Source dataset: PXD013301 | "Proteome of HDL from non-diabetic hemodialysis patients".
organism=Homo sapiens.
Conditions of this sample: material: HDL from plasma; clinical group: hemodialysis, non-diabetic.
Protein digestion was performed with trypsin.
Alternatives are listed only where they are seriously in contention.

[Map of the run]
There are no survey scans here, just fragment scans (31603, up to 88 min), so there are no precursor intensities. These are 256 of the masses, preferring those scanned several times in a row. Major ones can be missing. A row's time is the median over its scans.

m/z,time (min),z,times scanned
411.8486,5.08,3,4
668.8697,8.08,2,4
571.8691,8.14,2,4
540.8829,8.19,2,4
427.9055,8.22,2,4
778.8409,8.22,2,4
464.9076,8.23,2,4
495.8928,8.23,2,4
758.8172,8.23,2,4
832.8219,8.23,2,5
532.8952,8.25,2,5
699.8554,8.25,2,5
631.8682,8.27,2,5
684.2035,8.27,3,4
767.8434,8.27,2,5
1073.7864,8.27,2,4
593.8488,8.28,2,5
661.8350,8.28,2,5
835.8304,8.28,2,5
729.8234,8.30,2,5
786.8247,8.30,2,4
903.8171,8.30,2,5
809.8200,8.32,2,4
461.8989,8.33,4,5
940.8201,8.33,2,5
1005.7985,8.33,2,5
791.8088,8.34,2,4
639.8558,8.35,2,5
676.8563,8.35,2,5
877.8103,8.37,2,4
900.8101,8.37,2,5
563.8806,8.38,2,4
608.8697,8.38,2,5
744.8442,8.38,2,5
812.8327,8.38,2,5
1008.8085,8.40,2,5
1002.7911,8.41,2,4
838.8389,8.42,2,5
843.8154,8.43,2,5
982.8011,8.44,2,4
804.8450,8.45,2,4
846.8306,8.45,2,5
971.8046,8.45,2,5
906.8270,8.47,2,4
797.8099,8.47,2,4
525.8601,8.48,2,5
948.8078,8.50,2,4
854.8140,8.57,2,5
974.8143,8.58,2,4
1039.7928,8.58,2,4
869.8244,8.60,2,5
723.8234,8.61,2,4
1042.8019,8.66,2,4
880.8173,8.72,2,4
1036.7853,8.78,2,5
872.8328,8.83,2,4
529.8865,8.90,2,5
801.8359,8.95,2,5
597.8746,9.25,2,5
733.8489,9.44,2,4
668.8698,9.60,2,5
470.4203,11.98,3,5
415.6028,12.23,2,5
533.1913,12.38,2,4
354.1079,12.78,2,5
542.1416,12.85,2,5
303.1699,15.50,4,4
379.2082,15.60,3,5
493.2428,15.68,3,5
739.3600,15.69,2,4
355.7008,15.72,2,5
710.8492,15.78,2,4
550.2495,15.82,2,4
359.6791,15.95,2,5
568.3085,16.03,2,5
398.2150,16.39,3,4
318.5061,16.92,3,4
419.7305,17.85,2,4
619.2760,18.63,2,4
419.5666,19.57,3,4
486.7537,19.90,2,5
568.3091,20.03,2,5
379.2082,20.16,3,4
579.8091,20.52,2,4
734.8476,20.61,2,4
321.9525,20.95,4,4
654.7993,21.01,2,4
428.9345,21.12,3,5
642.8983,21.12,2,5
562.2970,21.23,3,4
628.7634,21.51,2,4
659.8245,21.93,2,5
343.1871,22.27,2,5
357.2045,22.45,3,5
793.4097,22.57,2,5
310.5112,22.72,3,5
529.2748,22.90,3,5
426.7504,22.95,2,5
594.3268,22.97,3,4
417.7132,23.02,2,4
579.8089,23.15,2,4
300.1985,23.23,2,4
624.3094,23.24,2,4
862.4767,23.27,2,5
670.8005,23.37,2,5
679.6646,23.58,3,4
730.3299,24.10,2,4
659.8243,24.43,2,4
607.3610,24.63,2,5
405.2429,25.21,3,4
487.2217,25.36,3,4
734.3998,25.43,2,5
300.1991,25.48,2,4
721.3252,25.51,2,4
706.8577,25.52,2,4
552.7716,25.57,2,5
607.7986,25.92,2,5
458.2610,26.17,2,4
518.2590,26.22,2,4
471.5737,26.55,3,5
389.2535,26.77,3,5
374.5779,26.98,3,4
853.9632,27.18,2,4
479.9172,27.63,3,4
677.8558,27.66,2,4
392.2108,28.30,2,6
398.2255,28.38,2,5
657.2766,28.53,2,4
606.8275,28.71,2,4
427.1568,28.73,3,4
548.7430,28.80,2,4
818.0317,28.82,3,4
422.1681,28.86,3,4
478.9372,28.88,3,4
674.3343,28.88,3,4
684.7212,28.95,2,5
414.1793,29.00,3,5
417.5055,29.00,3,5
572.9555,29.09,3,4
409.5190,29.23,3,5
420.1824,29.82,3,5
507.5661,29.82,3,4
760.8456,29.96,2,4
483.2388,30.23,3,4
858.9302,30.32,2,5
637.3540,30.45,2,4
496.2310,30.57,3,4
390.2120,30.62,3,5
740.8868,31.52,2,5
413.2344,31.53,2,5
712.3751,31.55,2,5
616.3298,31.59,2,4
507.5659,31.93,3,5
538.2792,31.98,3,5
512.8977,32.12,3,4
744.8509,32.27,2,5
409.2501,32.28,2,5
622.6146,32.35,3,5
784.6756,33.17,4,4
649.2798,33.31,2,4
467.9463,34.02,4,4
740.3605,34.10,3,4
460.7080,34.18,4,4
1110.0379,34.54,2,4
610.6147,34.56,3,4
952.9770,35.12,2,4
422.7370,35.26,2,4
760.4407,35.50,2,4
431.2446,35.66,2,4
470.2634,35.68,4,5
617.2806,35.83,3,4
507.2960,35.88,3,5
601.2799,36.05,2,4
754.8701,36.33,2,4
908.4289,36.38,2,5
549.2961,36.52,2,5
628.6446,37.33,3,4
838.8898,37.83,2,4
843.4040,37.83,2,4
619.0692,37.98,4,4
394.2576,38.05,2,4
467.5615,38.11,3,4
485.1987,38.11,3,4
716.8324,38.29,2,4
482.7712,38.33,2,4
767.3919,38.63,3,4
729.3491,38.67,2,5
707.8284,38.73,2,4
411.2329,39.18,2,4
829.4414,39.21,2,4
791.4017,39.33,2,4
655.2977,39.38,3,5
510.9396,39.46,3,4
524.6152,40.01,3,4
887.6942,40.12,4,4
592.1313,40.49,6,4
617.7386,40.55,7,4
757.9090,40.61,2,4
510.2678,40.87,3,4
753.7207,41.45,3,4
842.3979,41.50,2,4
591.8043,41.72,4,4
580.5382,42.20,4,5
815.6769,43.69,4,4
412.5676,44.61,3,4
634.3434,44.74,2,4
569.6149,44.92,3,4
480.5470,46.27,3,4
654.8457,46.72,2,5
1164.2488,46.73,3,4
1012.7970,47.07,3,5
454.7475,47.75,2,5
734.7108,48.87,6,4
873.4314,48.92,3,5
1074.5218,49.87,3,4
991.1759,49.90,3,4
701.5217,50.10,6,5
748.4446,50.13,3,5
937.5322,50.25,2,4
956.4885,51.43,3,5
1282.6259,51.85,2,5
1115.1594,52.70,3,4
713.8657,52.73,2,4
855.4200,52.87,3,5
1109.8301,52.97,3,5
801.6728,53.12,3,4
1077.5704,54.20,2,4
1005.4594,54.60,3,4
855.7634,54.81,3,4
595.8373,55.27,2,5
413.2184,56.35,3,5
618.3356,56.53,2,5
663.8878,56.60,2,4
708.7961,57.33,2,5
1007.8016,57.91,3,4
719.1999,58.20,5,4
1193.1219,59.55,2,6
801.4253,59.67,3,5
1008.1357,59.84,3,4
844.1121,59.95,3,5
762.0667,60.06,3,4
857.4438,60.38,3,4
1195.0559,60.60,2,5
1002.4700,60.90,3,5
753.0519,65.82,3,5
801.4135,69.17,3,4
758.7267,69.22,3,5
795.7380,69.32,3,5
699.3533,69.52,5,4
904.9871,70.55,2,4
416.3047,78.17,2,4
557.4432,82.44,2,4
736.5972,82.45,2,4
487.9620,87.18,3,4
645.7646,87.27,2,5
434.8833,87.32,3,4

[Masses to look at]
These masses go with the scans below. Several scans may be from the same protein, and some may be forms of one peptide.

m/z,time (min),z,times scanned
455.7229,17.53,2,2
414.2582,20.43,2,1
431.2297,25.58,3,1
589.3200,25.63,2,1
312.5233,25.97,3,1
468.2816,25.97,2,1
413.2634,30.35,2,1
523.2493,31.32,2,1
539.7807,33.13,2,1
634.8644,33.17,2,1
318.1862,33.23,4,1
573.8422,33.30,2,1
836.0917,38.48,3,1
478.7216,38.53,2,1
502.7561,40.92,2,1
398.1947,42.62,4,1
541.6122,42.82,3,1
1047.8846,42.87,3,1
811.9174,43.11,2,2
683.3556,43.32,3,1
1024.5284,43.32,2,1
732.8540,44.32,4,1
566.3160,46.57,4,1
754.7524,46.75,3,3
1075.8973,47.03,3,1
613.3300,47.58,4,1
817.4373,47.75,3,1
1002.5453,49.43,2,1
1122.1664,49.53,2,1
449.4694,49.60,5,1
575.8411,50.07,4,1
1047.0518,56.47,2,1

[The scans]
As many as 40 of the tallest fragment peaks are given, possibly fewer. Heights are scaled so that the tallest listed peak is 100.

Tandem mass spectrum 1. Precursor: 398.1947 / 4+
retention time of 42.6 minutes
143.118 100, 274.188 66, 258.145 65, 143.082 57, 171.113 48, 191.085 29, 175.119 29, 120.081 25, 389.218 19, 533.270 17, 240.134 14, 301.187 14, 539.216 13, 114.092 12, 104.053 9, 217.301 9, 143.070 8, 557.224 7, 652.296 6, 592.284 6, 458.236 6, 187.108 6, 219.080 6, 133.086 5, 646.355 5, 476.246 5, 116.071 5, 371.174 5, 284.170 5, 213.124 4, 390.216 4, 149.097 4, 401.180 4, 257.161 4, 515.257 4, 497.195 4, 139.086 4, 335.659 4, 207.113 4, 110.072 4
Putative peptide: no peptide assigned

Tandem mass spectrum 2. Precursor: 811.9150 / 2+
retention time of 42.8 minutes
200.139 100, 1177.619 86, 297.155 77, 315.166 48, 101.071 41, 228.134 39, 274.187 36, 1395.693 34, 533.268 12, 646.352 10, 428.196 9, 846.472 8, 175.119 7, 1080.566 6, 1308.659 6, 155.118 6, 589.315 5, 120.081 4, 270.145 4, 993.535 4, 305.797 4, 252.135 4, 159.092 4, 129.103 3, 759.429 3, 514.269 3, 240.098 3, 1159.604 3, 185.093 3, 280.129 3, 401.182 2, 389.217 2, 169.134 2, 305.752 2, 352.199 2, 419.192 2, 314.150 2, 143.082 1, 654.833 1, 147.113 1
Putative peptide: [+57.0215]-AVSMPSFSILGSDVR (0.70)
Peak annotations: a1+ (101.071); imm F (120.081); y1+ (175.119); internal PS (185.093); a2+ (200.139); b2+ (228.134); y2+ (274.187); b3-H2O+ (297.155); b3+ (315.166); y3+ (389.217); internal PSFS (419.192); b4-H2O+ (428.196); y5+ (533.268); y11++ (589.315); y6+ (646.352); y12++ (654.833); y7+ (759.429); y8+ (846.472); y9+ (993.535); y10+ (1080.566); y11-H2O+ (1159.604); y11+ (1177.619); y12+ (1308.659); y13+ (1395.693)

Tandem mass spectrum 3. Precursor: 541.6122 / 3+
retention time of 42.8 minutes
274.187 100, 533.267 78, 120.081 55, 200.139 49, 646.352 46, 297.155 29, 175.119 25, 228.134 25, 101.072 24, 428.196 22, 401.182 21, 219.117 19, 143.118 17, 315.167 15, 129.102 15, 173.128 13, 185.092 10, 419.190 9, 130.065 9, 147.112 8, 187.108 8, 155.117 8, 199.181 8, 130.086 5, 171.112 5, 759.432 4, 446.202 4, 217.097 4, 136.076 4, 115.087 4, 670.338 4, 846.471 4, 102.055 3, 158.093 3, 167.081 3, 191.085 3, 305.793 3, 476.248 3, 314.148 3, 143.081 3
Putative peptide: [+57.0215]-AVSMPSFSILGSDVR (0.75)
Peak annotations: a1+ (101.072); imm F (120.081); internal LG-CO (143.118); y1-NH3+ (158.093); internal PS-H2O (167.081); internal LG (171.112); y1+ (175.119); internal PS (185.092); internal VS (187.108); a2+ (200.139); b2+ (228.134); y2+ (274.187); b3-H2O+ (297.155); b3+ (315.167); internal PSFS (419.190); b4-H2O+ (428.196); b4+ (446.202); y4+ (476.248); y5+ (533.267); y6+ (646.352); y7+ (759.432); y8+ (846.471)

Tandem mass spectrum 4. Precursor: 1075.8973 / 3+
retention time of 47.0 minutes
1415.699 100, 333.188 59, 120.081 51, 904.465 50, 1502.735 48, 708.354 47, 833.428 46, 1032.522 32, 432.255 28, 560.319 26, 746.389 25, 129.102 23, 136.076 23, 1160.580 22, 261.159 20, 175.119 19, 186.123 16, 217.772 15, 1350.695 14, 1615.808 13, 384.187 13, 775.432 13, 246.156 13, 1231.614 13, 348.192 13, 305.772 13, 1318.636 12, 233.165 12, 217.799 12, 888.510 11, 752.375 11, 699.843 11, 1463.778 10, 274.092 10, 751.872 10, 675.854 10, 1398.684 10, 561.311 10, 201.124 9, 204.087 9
Putative peptide: LTGKIDFLNNYALFLSPSAQQASWQVSAR (0.99)
Peak annotations: imm F (120.081); imm Y (136.076); y1+ (175.119); internal GK (186.123); internal LS (201.124); internal FL-CO (233.165); y2+ (246.156); internal FL (261.159); y3+ (333.188); internal YAL (348.192); internal PSAQ (384.187); y4+ (432.255); y5+ (560.319); b12++ (675.854); y13-NH3++ (699.843); y13++ (708.354); y6+ (746.389); y14++ (751.872); y14++ iso1 (752.375); b7+ (775.432); y7+ (833.428); b8+ (888.510); y8+ (904.465); y9+ (1032.522); y10+ (1160.580); y11+ (1231.614); y12+ (1318.636); b12+ (1350.695); y13-NH3+ (1398.684); y13+ (1415.699); b13+ (1463.778); y14+ (1502.735); y15+ (1615.808)

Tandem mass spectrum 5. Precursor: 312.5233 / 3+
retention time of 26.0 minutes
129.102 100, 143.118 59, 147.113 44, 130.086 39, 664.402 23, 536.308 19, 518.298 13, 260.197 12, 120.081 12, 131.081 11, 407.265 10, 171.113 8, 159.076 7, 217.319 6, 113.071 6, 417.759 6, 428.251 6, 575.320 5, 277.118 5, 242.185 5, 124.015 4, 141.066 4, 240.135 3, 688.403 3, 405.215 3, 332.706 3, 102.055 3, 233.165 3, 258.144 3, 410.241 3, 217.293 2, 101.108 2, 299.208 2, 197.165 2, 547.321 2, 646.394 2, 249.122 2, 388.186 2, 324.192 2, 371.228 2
Putative peptide: TGLKEFLK (0.99)
Peak annotations: imm K (101.108); imm E (102.055); imm F (120.081); y1-H2O+ (129.102); y1-NH3+ (130.086); a2+ (131.081); b2-H2O+ (141.066); internal GL-CO (143.118); y1+ (147.113); b2+ (159.076); internal GL (171.113); internal KE-H2O (240.135); y2-H2O+ (242.185); internal EF-CO (249.122); internal KE (258.144); y2+ (260.197); internal EF (277.118); internal GLK (299.208); y5-NH3++ (324.192); y5++ (332.706); internal LKE (371.228); internal KEF (405.215); y3+ (407.265); y7++ (417.759); internal GLKE (428.251); y4-H2O+ (518.298); y4+ (536.308); y5-H2O+ (646.394); y5+ (664.402)

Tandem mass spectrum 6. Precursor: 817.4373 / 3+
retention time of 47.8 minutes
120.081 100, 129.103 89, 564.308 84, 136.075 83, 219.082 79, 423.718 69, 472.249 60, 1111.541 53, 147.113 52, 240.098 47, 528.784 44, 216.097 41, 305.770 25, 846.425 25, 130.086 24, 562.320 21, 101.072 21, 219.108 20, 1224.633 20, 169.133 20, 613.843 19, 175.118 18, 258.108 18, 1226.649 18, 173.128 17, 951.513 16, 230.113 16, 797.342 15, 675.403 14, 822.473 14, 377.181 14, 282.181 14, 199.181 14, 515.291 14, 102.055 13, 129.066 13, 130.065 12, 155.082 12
Putative peptide: HRHSITNPLAVLC[+57.0215]EFISQSIK (0.99)
Peak annotations: imm Q (101.072); imm E (102.055); imm F (120.081); y1-H2O+ (129.103); y1-NH3+ (130.086); y1+ (147.113); internal TN (216.097); internal PLA (282.181); b7++ (423.718); b8++ (472.249); b9++ (528.784); y5+ (562.320); b10++ (564.308); b11++ (613.843); y6+ (675.403); y7+ (822.473); b7+ (846.425); y8+ (951.513); y9+ (1111.541); y10+ (1224.633)

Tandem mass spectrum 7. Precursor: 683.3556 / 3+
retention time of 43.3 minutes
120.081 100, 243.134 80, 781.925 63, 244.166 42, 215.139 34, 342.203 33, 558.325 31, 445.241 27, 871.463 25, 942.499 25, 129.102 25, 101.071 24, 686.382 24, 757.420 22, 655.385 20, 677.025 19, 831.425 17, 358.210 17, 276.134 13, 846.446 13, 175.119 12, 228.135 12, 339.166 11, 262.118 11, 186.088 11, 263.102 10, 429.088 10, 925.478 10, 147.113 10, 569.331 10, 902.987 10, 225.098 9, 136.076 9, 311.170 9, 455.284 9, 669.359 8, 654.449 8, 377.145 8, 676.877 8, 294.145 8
Putative peptide: LEVLNFDFQANAQLSNPK (0.99)
Peak annotations: imm Q (101.071); imm F (120.081); y1-H2O+ (129.102); y1+ (147.113); internal AN (186.088); a2+ (215.139); internal LN (228.135); b2+ (243.134); y2+ (244.166); internal NF (262.118); internal FD (263.102); internal FQ (276.134); b3+ (342.203); y3+ (358.210); internal NFD (377.145); y4+ (445.241); b4+ (455.284); y5+ (558.325); b5+ (569.331); y6-NH3+ (669.359); y6+ (686.382); y7+ (757.420); b7+ (831.425); y8+ (871.463); y9-NH3+ (925.478); y9+ (942.499)

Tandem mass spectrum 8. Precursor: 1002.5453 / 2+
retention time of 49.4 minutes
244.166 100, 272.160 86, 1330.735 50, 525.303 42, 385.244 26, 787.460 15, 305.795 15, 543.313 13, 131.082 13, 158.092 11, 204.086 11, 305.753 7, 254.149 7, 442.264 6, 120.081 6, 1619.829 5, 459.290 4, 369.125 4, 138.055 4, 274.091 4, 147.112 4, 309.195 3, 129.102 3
Putative peptide: [+57.0215]-TILGTMPAFEVSLQALQK (0.40)
Peak annotations: imm F (120.081); y1-H2O+ (129.102); a1+ (131.082); y1+ (147.112); a2+ (244.166); b2-H2O+ (254.149); b2+ (272.160); b3+ (385.244); b4+ (442.264); y4+ (459.290); b5-H2O+ (525.303); b5+ (543.313); y7+ (787.460); y12+ (1330.735); y15+ (1619.829)

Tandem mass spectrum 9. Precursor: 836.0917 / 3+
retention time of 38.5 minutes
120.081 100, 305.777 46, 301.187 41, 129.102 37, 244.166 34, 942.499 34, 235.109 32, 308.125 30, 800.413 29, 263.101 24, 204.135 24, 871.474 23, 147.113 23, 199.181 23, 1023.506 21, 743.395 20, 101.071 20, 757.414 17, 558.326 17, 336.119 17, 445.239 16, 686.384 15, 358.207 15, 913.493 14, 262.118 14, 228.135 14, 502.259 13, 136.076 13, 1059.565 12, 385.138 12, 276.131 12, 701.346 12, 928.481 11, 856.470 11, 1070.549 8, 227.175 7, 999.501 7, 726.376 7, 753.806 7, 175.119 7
Putative peptide: [+57.0215]-GESKLEVLNFDFQANAQLSNPK (0.30) / GESK[+57.0215]LEVLNFDFQANAQLSNPK (0.15) / GESKLE[+57.0215]VLNFDFQANAQLSNPK (0.10) / GE[+57.0215]SKLEVLNFDFQANAQLSNPK (0.10)
The peaks do not settle the modification site.
Peak annotations (best match): imm Q (101.071); imm F (120.081); y1-H2O+ (129.102); y1+ (147.113); internal LN (228.135); internal FD-CO (235.109); y2+ (244.166); internal NF (262.118); internal FD (263.101); internal FQ (276.131); y3+ (358.207); y4+ (445.239); y5+ (558.326); y6+ (686.384); b6+ (701.346); y7+ (757.414); b7+ (800.413); y8+ (871.474); b8+ (913.493); y9+ (942.499); y10+ (1070.549)

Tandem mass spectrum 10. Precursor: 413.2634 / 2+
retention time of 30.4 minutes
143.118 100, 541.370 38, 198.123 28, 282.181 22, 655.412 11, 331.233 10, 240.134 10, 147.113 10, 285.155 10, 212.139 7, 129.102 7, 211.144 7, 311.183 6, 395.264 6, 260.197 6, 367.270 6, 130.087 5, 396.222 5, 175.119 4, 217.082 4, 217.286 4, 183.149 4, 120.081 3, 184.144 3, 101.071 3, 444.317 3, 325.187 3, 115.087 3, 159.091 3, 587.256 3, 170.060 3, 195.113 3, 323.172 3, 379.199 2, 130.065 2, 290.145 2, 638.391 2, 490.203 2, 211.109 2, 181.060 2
Putative peptide: [+57.0215]-INPLALK (0.90)
Peak annotations: y1-H2O+ (129.102); y1-NH3+ (130.087); a1+ (143.118); y1+ (147.113); internal PL-CO (183.149); internal PL (211.144); y2+ (260.197); internal PLA (282.181); b2+ (285.155); internal NPL (325.187); y3+ (331.233); internal PLAL (395.264); internal NPLA (396.222); y4+ (444.317); y5+ (541.370); y6-NH3+ (638.391); y6+ (655.412)

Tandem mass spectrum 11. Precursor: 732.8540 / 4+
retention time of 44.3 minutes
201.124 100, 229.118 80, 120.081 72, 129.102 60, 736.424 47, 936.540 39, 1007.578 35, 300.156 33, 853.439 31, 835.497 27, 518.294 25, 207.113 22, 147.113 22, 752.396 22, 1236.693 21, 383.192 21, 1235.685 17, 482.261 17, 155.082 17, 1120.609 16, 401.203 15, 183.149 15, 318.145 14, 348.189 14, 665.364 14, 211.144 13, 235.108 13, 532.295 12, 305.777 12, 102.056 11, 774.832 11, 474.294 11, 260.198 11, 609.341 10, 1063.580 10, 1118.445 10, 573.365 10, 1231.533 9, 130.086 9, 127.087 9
Putative peptide: FSDEGTHESQISFTIEGPLTSFGLSNK (0.90)
Peak annotations: imm E (102.056); imm F (120.081); y1-H2O+ (129.102); y1-NH3+ (130.086); y1+ (147.113); a2+ (207.113); b2+ (235.108); internal IEG (300.156); y3+ (348.189); internal TIEG (401.203); y5+ (518.294); y10++ (532.295); y6+ (665.364); y7+ (752.396); b14-H2O++ (774.832); y8+ (853.439); y10+ (1063.580); b10+ (1118.445); y11+ (1120.609); b11+ (1231.533)

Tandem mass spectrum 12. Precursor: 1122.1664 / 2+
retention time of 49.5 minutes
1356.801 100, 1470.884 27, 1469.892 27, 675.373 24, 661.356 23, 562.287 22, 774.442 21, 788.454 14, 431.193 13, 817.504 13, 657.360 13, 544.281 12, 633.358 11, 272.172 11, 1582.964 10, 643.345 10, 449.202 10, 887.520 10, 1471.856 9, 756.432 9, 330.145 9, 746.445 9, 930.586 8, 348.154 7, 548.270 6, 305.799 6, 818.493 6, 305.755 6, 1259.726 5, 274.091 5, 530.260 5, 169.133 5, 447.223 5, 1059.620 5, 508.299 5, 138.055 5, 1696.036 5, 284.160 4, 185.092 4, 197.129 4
Putative peptide: VPSYTLILPSLELPVLHVPR (0.99)
Peak annotations: a2+ (169.133); internal PS (185.092); b2+ (197.129); y2+ (272.172); b3+ (284.160); internal PSY-H2O (330.145); internal PSY (348.154); b4+ (447.223); internal PSYT (449.202); y4+ (508.299); b5-H2O+ (530.260); b5+ (548.270); internal PSYTL (562.287); a6+ (633.358); b6-H2O+ (643.345); b6+ (661.356); internal PSYTLI (675.373); a7+ (746.445); b7-H2O+ (756.432); b7+ (774.442); y7+ (817.504); b8+ (887.520); y8+ (930.586); y9+ (1059.620); y12+ (1356.801); y13+ (1469.892); y13+ iso1 (1470.884); y14+ (1582.964); y15+ (1696.036)

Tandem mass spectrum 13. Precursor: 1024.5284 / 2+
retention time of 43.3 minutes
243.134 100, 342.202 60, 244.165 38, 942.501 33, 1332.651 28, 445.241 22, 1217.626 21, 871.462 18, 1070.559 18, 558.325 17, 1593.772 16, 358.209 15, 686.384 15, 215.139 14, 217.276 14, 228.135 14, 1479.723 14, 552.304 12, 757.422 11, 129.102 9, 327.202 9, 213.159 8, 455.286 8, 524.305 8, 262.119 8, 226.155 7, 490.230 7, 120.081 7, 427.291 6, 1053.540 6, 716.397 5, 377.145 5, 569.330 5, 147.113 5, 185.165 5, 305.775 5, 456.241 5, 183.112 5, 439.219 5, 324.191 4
Same neutral mass as scan 7, in a different charge state and at about the same time. Recurring here: that scan's y2+, y3+, y4+, y5+, y6+, y7+, y8+ and y9+.
Putative peptide: LEVLNFDFQANAQLSNPK (0.99)
Peak annotations: imm F (120.081); y1-H2O+ (129.102); y1+ (147.113); internal VL-CO (185.165); internal VL (213.159); a2+ (215.139); y2-H2O+ (226.155); internal LN (228.135); b2+ (243.134); y2+ (244.165); internal NF (262.119); b3-H2O+ (324.191); internal VLN (327.202); b3+ (342.202); y3+ (358.209); internal NFD (377.145); a4+ (427.291); y4+ (445.241); b4+ (455.286); internal LNFD (490.230); b5-NH3+ (552.304); y5+ (558.325); b5+ (569.330); y6+ (686.384); b6+ (716.397); y7+ (757.422); y8+ (871.462); y9+ (942.501); y10-NH3+ (1053.540); y10+ (1070.559); y11+ (1217.626); y12+ (1332.651); y13+ (1479.723); y14+ (1593.772)

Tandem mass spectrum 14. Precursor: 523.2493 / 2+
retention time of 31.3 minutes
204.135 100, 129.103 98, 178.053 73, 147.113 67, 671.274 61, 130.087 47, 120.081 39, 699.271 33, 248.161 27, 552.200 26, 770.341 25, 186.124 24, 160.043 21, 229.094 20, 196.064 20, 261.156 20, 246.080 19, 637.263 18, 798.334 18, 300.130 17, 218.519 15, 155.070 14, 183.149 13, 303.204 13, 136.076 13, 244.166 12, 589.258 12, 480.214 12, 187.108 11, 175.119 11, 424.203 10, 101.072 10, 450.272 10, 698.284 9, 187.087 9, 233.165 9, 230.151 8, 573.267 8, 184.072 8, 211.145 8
Putative peptide: NNALDFVTK, carrying an aluminium ion in place of three protons (+23.958 Da) at an undetermined site (0.90)
Peak annotations: imm F (120.081); y1-H2O+ (129.103); y1-NH3+ (130.087); y1+ (147.113); b2+ (229.094); y2-H2O+ (230.151); y2+ (248.161); b3+ (300.130); b5+ (552.200); a6+ (671.274); b6+ (699.271); a7+ (770.341); b7+ (798.334)

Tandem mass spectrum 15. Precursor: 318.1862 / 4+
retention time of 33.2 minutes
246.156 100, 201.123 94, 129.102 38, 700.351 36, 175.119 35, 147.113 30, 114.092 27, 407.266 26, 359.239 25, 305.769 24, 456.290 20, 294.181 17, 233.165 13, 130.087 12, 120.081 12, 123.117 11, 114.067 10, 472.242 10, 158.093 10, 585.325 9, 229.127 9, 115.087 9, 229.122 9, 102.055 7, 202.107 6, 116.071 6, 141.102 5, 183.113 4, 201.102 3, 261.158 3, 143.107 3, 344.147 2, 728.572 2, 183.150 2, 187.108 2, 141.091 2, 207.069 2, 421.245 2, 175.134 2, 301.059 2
Putative peptide: DLKVEDIPLAR isolated at M+1 (0.99)
Peak annotations: imm E (102.055); y1-NH3+ (158.093); y1+ (175.119); a2+ (201.123); y2-NH3+ (229.127); y2+ (246.156); internal VED (344.147); y3+ (359.239); internal KVED (472.242); b5+ (585.325); b6+ (700.351)

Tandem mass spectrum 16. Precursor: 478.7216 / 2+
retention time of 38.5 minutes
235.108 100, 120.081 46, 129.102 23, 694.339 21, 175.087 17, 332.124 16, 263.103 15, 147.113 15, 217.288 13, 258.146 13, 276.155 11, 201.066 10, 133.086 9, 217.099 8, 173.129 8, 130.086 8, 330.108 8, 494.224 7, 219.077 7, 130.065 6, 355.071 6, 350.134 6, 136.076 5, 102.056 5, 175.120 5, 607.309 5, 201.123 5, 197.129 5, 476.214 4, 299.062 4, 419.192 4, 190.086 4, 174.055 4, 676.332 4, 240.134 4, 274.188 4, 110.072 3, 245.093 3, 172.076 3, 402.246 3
Putative peptide: DFSLW[+31.9898]EK (0.90)
Peak annotations: imm E (102.056); imm F (120.081); y1-H2O+ (129.102); y1-NH3+ (130.086); y1+ (147.113); internal SL-CO (173.129); internal SL (201.123); a2+ (235.108); b2-H2O+ (245.093); y2-H2O+ (258.146); b2+ (263.103); y2+ (276.155); b3-H2O+ (332.124); b3+ (350.134); internal SLW[+31.9898] (419.192); y3-H2O+ (476.214); y3+ (494.224); y4+ (607.309); y5-H2O+ (676.332); y5+ (694.339)

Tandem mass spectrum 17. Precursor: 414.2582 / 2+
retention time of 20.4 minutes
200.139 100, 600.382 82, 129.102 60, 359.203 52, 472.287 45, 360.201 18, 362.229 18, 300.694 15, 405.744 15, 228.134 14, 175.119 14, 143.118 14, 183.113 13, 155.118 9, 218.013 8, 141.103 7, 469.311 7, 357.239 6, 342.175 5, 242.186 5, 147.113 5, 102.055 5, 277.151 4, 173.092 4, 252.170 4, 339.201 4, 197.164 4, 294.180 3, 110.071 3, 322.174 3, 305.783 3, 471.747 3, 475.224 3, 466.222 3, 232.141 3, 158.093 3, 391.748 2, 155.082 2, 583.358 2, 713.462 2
Putative peptide: NIKIPSR (0.99)
Peak annotations: y1-NH3+ (158.093); y1+ (175.119); a2+ (200.139); b2+ (228.134); internal IK (242.186); y5++ (300.694); b3-NH3+ (339.201); y3-NH3+ (342.175); y6++ (357.239); y3+ (359.203); parent-NH3++ (405.744); b4+ (469.311); y4+ (472.287); y5-NH3+ (583.358); y5+ (600.382); y6+ (713.462)

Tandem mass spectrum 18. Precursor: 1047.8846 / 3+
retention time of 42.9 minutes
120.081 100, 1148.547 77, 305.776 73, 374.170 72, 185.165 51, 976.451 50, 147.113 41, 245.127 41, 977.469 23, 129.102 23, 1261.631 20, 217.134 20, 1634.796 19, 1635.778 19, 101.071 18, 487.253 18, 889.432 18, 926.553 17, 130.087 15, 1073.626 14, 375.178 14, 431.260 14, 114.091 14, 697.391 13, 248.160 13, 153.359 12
Putative peptide: VIGTLKNSLFFSAQPFEITASTNNEGNLK isolated at M+1 (0.90)
Peak annotations: imm Q (101.071); imm F (120.081); y1-H2O+ (129.102); y1-NH3+ (130.087); y1+ (147.113); a2+ (185.165); internal PF-CO (217.134); internal PF (245.127); internal PFE (374.170); y4+ (431.260); internal PFEI (487.253); y8+ (889.432); b9+ (926.553); y9+ (976.451); b10+ (1073.626); y11+ (1148.547); y12+ (1261.631); y15+ (1634.796)

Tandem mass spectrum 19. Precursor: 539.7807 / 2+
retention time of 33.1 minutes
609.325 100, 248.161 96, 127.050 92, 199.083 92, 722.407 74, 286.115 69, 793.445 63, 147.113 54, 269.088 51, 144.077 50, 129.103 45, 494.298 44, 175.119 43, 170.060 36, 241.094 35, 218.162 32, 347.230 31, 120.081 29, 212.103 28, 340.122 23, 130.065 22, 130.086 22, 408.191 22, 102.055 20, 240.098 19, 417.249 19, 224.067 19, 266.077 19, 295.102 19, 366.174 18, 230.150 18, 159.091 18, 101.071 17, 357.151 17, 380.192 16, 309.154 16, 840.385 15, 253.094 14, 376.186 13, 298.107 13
Putative peptide: [+57.0215]-NNALDFVTK (0.65)
Peak annotations: imm F (120.081); y1-H2O+ (129.103); y1-NH3+ (130.086); a1+ (144.077); y1+ (147.113); y2-H2O+ (230.150); y2+ (248.161); b2-NH3+ (269.088); b2+ (286.115); b3-NH3+ (340.122); y3+ (347.230); b3+ (357.151); internal LDF (376.186); y4+ (494.298); y5+ (609.325); y6+ (722.407); y7+ (793.445)

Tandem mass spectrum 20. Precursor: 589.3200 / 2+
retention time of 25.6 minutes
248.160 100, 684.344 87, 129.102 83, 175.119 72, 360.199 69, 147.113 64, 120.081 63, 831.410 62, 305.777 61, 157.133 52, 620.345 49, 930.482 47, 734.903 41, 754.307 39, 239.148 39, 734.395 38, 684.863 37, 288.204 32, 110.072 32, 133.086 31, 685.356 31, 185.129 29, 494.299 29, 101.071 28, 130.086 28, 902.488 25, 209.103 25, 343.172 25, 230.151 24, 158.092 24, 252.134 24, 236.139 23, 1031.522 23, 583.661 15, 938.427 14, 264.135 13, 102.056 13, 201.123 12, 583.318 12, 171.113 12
Compared with scan 14, this peptide measures about 132.14 Da heavier. Recurring here: that scan's y1+ and y2+. Shifted by that mass: scan 14's b5+ to 684.344 (b6+ here), b6+ to 831.410 (b7+ here), b7+ to 930.482 (b8+ here).
Putative peptide: RNNALDFVTK (0.80)
Peak annotations: imm F (120.081); y1-H2O+ (129.102); y1-NH3+ (130.086); y1+ (147.113); y2-H2O+ (230.151); y2+ (248.160); y4+ (494.299); b6+ (684.344); b7+ (831.410); a8+ (902.488); b8+ (930.482); b9+ (1031.522)

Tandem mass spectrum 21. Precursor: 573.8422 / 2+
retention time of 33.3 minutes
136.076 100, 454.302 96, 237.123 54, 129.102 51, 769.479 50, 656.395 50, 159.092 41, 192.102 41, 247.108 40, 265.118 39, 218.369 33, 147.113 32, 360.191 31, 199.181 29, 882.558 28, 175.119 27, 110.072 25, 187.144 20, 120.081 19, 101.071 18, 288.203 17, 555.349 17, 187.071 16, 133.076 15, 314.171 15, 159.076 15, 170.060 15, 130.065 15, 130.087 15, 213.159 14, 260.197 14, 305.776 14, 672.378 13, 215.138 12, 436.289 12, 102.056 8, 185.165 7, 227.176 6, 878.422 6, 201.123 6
Putative peptide: YTIITTPPLK (0.99)
Peak annotations: y1-H2O+ (129.102); y1-NH3+ (130.087); imm Y (136.076); y1+ (147.113); internal TI-CO (187.144); internal II-CO (199.181); internal TI (215.138); internal II (227.176); a2+ (237.123); b2-H2O+ (247.108); y2+ (260.197); b2+ (265.118); b3-H2O+ (360.191); y4-H2O+ (436.289); y4+ (454.302); y5+ (555.349); y6+ (656.395); y7+ (769.479); y8+ (882.558)

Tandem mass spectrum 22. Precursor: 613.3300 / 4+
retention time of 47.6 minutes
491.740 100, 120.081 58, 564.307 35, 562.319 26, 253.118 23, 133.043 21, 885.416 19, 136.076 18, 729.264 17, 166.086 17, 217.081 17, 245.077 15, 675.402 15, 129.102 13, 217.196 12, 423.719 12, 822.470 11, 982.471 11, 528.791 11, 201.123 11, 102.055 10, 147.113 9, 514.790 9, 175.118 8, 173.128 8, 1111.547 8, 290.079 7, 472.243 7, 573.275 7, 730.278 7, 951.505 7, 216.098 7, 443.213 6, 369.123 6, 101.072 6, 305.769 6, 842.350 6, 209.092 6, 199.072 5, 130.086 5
Same neutral mass as scan 6, in a different charge state and at about the same time. Recurring here: that scan's b9++, b10++, y1+, y5+, y6+, y7+, y8+ and y9+.
Putative peptide: HRHSITNPLAVLC[+57.0215]EFISQSIK (0.99)
Peak annotations: imm Q (101.072); imm E (102.055); imm F (120.081); y1-H2O+ (129.102); y1-NH3+ (130.086); imm C(cam) (133.043); y1+ (147.113); b7++ (423.719); b8++ (472.243); b9++ (528.791); y5+ (562.319); b10++ (564.307); y6+ (675.402); y7+ (822.470); y8+ (951.505); y9+ (1111.547)

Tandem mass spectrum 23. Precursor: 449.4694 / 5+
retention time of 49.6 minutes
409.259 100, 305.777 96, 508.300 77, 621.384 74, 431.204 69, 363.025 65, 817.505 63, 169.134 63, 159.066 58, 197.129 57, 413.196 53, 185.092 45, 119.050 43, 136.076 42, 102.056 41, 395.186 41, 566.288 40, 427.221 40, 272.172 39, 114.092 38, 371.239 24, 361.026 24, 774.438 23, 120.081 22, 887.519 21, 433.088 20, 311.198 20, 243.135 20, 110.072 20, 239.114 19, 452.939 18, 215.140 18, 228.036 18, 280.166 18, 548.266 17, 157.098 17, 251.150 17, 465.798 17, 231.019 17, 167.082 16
The same neutral mass as scan 12, at another charge and at about the same time. Recurring here: scan 12's b2+, b5+, b7+, b8+, y2+, y4+ and y7+.
Putative peptide: VPSYTLILPSLELPVLHVPR (0.99)
Peak annotations: imm E (102.056); imm H (110.072); imm Y (136.076); internal PS-CO (157.098); internal PS-H2O (167.082); a2+ (169.134); internal PS (185.092); b2+ (197.129); internal TL (215.140); internal LE (243.135); internal LH (251.150); y2+ (272.172); y5++ (311.198); y3+ (371.239); y7++ (409.259); internal PSLE (427.221); y12+++ (452.939); y8++ (465.798); y4+ (508.300); b5+ (548.266); y5+ (621.384); b7+ (774.438); y7+ (817.505); b8+ (887.519)

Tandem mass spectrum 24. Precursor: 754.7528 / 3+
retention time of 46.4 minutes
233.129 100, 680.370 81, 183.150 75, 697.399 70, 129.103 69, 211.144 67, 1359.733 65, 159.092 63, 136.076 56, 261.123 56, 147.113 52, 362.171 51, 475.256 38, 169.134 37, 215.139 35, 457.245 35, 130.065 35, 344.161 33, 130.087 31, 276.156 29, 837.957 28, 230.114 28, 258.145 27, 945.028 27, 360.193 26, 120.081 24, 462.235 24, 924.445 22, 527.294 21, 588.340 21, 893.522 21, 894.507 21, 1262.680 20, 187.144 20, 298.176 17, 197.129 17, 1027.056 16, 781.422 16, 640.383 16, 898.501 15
Putative peptide: LPYTIITTPPLKDFSLWEK (0.99)
Peak annotations: imm F (120.081); y1-H2O+ (129.103); y1-NH3+ (130.087); imm Y (136.076); y1+ (147.113); imm W (159.092); a2+ (183.150); internal TI-CO (187.144); internal TI-H2O (197.129); b2+ (211.144); internal TI (215.139); internal PY-CO (233.129); y2-H2O+ (258.145); internal PY (261.123); y2+ (276.156); internal PYT-H2O (344.161); internal PYT (362.171); b4-H2O+ (457.245); y3+ (462.235); b4+ (475.256); b5+ (588.340); y11++ (680.370); y13++ (781.422); y14++ (837.957); y15++ (894.507); y7+ (924.445); y16++ (945.028); y10+ (1262.680); y11+ (1359.733)

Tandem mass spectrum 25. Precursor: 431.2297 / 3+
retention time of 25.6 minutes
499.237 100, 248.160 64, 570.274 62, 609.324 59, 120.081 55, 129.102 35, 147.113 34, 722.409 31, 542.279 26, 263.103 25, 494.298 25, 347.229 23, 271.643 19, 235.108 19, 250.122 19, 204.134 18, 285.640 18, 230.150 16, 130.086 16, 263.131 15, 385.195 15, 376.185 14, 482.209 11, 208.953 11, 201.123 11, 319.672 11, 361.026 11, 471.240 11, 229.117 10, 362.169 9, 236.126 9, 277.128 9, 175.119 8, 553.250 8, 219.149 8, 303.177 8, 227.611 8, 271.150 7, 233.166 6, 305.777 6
Putative peptide: NRNNALDFVTK (0.99)
Peak annotations: imm F (120.081); y1-H2O+ (129.102); y1-NH3+ (130.086); y1+ (147.113); internal VT (201.123); internal LD (229.117); y2-H2O+ (230.150); internal DF-CO (235.108); y2+ (248.160); b4++ (250.122); internal DF (263.103); b2+ (271.150); b5-NH3++ (277.128); b5++ (285.640); y3+ (347.229); internal DFV (362.169); internal LDF (376.185); b3+ (385.195); a4+ (471.240); b4-NH3+ (482.209); y4+ (494.298); b4+ (499.237); a5+ (542.279); b5-NH3+ (553.250); b5+ (570.274); y5+ (609.324); y6+ (722.409)

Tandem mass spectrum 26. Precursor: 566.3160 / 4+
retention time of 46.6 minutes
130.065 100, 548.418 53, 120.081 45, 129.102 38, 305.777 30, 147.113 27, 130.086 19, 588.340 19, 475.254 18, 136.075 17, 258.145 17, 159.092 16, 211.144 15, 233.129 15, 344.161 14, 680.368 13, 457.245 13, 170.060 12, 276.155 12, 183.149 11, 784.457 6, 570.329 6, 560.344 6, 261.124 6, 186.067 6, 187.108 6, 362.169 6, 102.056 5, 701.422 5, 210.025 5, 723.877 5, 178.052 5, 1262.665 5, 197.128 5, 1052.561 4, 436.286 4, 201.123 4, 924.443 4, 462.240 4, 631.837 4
The same neutral mass as scan 24, at another charge and at about the same time. The peaks in common include that scan's b4+, b5+, y1+, y2+, y3+, y7+, y10+ and y11++.
Putative peptide: LPYTIITTPPLKDFSLWEK (0.99)
Peak annotations: imm E (102.056); imm F (120.081); y1-H2O+ (129.102); y1-NH3+ (130.086); imm Y (136.075); y1+ (147.113); imm W (159.092); a2+ (183.149); internal SL (201.123); b2+ (211.144); internal PY-CO (233.129); y2-H2O+ (258.145); internal PY (261.124); y2+ (276.155); internal PYT-H2O (344.161); internal PYT (362.169); b4-H2O+ (457.245); y3+ (462.240); b4+ (475.254); a5+ (560.344); b5-H2O+ (570.329); b5+ (588.340); y10++ (631.837); y11++ (680.368); b6+ (701.422); b7-H2O+ (784.457); y7+ (924.443); y10+ (1262.665)

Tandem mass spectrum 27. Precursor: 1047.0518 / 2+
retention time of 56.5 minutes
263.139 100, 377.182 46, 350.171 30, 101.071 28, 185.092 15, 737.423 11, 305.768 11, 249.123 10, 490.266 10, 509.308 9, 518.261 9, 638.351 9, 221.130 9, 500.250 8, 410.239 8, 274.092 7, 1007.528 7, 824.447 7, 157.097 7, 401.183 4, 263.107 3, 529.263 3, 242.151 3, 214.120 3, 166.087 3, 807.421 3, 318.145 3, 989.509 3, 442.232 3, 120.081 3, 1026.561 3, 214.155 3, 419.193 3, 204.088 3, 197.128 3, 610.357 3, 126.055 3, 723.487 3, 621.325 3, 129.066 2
Putative peptide: TFQIPGYTVPVVNVEVSPF (0.90)
Peak annotations: imm Q (101.071); imm F (120.081); internal SP-CO (157.097); y1+ (166.087); internal SP (185.092); internal VP (197.128); internal VN (214.120); internal QI-CO (214.155); a2+ (221.130); internal QI (242.151); b2+ (249.123); y2+ (263.139); internal PGY (318.145); y3+ (350.171); b3+ (377.182); internal PVVN (410.239); internal PGYT (419.193); internal VNVE (442.232); b4+ (490.266); internal PVVNV (509.308); internal PGYTV (518.261); internal PVVNVE (638.351); b9-H2O+ (989.509); b9+ (1007.528)

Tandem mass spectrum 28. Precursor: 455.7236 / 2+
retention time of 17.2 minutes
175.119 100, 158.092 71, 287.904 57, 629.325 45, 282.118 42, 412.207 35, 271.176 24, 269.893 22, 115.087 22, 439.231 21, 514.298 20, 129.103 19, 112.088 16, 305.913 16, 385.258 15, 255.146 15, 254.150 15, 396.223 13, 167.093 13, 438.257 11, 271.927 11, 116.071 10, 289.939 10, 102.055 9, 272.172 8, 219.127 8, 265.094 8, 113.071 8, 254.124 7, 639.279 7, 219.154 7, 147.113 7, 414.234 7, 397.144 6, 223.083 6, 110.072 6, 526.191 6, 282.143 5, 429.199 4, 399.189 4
Putative peptide: SH[+57.0215]DELPR (0.70) / [+57.0215]-SHDELPR (0.05)
The peaks do not settle the modification site.
Peak annotations (best match): imm E (102.055); imm H (110.072); imm R-NH3 (112.088); y1-NH3+ (158.092); y1+ (175.119); a2+ (254.124); y2-NH3+ (255.146); y2+ (272.172); b2+ (282.118); y3+ (385.258); b3+ (397.144); y6++ (412.207); y4+ (514.298); b4+ (526.191); y5+ (629.325); b5+ (639.279)

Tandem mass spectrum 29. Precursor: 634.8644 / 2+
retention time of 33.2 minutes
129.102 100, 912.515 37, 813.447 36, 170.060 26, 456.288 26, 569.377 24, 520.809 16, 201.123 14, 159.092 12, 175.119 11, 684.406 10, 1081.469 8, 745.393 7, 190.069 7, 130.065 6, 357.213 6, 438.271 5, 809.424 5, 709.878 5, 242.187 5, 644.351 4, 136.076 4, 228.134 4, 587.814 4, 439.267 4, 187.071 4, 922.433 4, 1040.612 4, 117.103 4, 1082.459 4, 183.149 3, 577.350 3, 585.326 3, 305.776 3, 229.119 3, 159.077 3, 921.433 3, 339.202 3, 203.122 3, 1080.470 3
Putative peptide: DLKVEDIPLAR (0.99)
Peak annotations: y1+ (175.119); a2+ (201.123); b2+ (229.119); internal LK (242.187); b3-H2O+ (339.202); b3+ (357.213); b4-H2O+ (438.271); y4-NH3+ (439.267); y9++ (520.809); y5+ (569.377); y10++ (577.350); b5+ (585.326); y6+ (684.406); y8+ (912.515); y9+ (1040.612)

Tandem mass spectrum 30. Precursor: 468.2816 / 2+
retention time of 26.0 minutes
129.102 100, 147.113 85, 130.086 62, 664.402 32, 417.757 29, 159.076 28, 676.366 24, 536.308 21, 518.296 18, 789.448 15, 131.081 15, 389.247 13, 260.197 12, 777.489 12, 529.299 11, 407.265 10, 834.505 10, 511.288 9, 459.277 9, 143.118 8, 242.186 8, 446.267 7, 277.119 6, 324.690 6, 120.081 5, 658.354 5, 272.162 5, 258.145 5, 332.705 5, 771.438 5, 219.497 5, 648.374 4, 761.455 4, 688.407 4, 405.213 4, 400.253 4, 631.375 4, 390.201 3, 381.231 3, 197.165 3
Same neutral mass as scan 5, at another charge and at about the same time. Recurring here: scan 5's b2+, y1+, y2+, y3+, y4+, y5+, y5++ and y7++.
Putative peptide: TGLKEFLK (0.99)
Peak annotations: imm F (120.081); y1-H2O+ (129.102); y1-NH3+ (130.086); a2+ (131.081); y1+ (147.113); b2+ (159.076); y2-H2O+ (242.186); internal KE (258.145); y2+ (260.197); b3+ (272.162); internal EF (277.119); y5++ (332.705); y6++ (389.247); internal EFL (390.201); b4+ (400.253); internal KEF (405.213); y3+ (407.265); y7++ (417.757); parent-H2O++ (459.277); b5-H2O+ (511.288); y4-H2O+ (518.296); b5+ (529.299); y4+ (536.308); a6+ (648.374); b6-H2O+ (658.354); y5+ (664.402); b6+ (676.366); a7+ (761.455); b7-H2O+ (771.438); y6+ (777.489); b7+ (789.448); y7+ (834.505)

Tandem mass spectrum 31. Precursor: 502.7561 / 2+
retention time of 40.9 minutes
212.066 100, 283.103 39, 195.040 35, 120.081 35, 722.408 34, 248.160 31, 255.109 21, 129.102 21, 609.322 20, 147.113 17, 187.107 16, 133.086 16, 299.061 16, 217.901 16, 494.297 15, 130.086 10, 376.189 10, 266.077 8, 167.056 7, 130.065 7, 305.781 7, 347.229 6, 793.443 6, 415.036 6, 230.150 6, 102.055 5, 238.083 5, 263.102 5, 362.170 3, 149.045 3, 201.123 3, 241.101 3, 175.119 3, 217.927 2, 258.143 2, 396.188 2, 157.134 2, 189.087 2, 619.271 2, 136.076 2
Putative peptide: N[-17.0265]NALDFVTK (0.35) / NN[-17.0265]ALDFVTK (0.35)
The peaks do not settle the modification site.
Peak annotations (best match): imm F (120.081); y1-H2O+ (129.102); y1-NH3+ (130.086); y1+ (147.113); b2-NH3+ (195.040); internal VT (201.123); b2+ (212.066); y2-H2O+ (230.150); y2+ (248.160); a3+ (255.109); internal DF (263.102); b3-NH3+ (266.077); b3+ (283.103); y3+ (347.229); internal DFV (362.170); internal LDF (376.189); b4+ (396.188); y4+ (494.297); y5+ (609.322); y6+ (722.408); y7+ (793.443)

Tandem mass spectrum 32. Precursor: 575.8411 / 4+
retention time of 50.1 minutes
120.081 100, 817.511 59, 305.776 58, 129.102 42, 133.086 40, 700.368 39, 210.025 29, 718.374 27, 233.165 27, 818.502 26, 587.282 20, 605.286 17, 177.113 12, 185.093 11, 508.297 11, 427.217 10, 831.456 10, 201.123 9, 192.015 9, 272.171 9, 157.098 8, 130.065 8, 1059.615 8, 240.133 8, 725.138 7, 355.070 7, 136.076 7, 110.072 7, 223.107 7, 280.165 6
Putative peptide: [+57.0215]-VPSYTLILPSLELPVLHVPR (0.40)
Peak annotations: imm H (110.072); a1+ (129.102); imm Y (136.076); b1+ (157.098); internal PS (185.093); internal SL (201.123); y2+ (272.171); internal PSLE (427.217); y4+ (508.297); b5-H2O+ (587.282); b5+ (605.286); b6-H2O+ (700.368); b6+ (718.374); y7+ (817.511); b7+ (831.456); y9+ (1059.615)

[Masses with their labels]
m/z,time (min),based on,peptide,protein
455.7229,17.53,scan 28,SH[+57.0215]DELPR (uncertain),"APOB, if the peptide is right"
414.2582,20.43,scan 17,NIKIPSR,APOB
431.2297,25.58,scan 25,NRNNALDFVTK,APOB
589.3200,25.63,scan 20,RNNALDFVTK (uncertain),"APOB, if the peptide is right"
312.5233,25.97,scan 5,TGLKEFLK,APOB
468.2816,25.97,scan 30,TGLKEFLK,APOB
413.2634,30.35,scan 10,[+57.0215]-INPLALK,APOB
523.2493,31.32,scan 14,"NNALDFVTK, carrying an aluminium ion in place of three protons (+23.958 Da) at an undetermined site",APOB
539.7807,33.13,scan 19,[+57.0215]-NNALDFVTK (uncertain),"APOB, if the peptide is right"
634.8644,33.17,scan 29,DLKVEDIPLAR,APOB
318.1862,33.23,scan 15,DLKVEDIPLAR isolated at M+1,APOB
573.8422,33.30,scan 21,YTIITTPPLK,APOB
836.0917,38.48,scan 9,[+57.0215]-GESKLEVLNFDFQANAQLSNPK (only a guess),"APOB, if the peptide is right"
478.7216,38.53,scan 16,DFSLW[+31.9898]EK,APOB
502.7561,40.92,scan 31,N[-17.0265]NALDFVTK (only a guess),"APOB, if the peptide is right"
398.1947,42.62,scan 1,unassigned,-
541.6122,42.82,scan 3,[+57.0215]-AVSMPSFSILGSDVR (uncertain),"APOB, if the peptide is right"
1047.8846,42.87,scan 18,VIGTLKNSLFFSAQPFEITASTNNEGNLK isolated at M+1,APOB
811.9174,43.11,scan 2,[+57.0215]-AVSMPSFSILGSDVR (uncertain),"APOB, if the peptide is right"
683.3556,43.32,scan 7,LEVLNFDFQANAQLSNPK,APOB
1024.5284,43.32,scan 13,LEVLNFDFQANAQLSNPK,APOB
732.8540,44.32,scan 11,FSDEGTHESQISFTIEGPLTSFGLSNK,APOB
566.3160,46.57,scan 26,LPYTIITTPPLKDFSLWEK,APOB
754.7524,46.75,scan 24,LPYTIITTPPLKDFSLWEK,APOB
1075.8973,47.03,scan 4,LTGKIDFLNNYALFLSPSAQQASWQVSAR,APOB
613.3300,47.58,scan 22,HRHSITNPLAVLC[+57.0215]EFISQSIK,APOB
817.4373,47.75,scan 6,HRHSITNPLAVLC[+57.0215]EFISQSIK,APOB
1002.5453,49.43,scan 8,[+57.0215]-TILGTMPAFEVSLQALQK (only a guess),"APOB, if the peptide is right"
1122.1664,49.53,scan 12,VPSYTLILPSLELPVLHVPR,APOB
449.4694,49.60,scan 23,VPSYTLILPSLELPVLHVPR,APOB
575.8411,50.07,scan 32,[+57.0215]-VPSYTLILPSLELPVLHVPR (only a guess),"APOB, if the peptide is right"
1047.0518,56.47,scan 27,TFQIPGYTVPVVNVEVSPF,APOB

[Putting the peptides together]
- Scans 4, 5, 6, 7, 10, 11, 12, 13, 14, 15, 16, 17, 18, 21, 22, 23, 24, 25, 26, 27, 29 and 30: 16 peptides of Apolipoprotein B-100 (APOB, P04114). These scans cover residues 2638-2644, 2695-2705, 2801-2825, 2936-2962, 3029-3057, 3064-3092, 3137-3163, 3182-3202, 3211-3221, 3245-3263 and 3292-3311 of its 4563 residues. Scans 2, 3, 8, 9, 19, 20, 28, 31 and 32 may belong here too.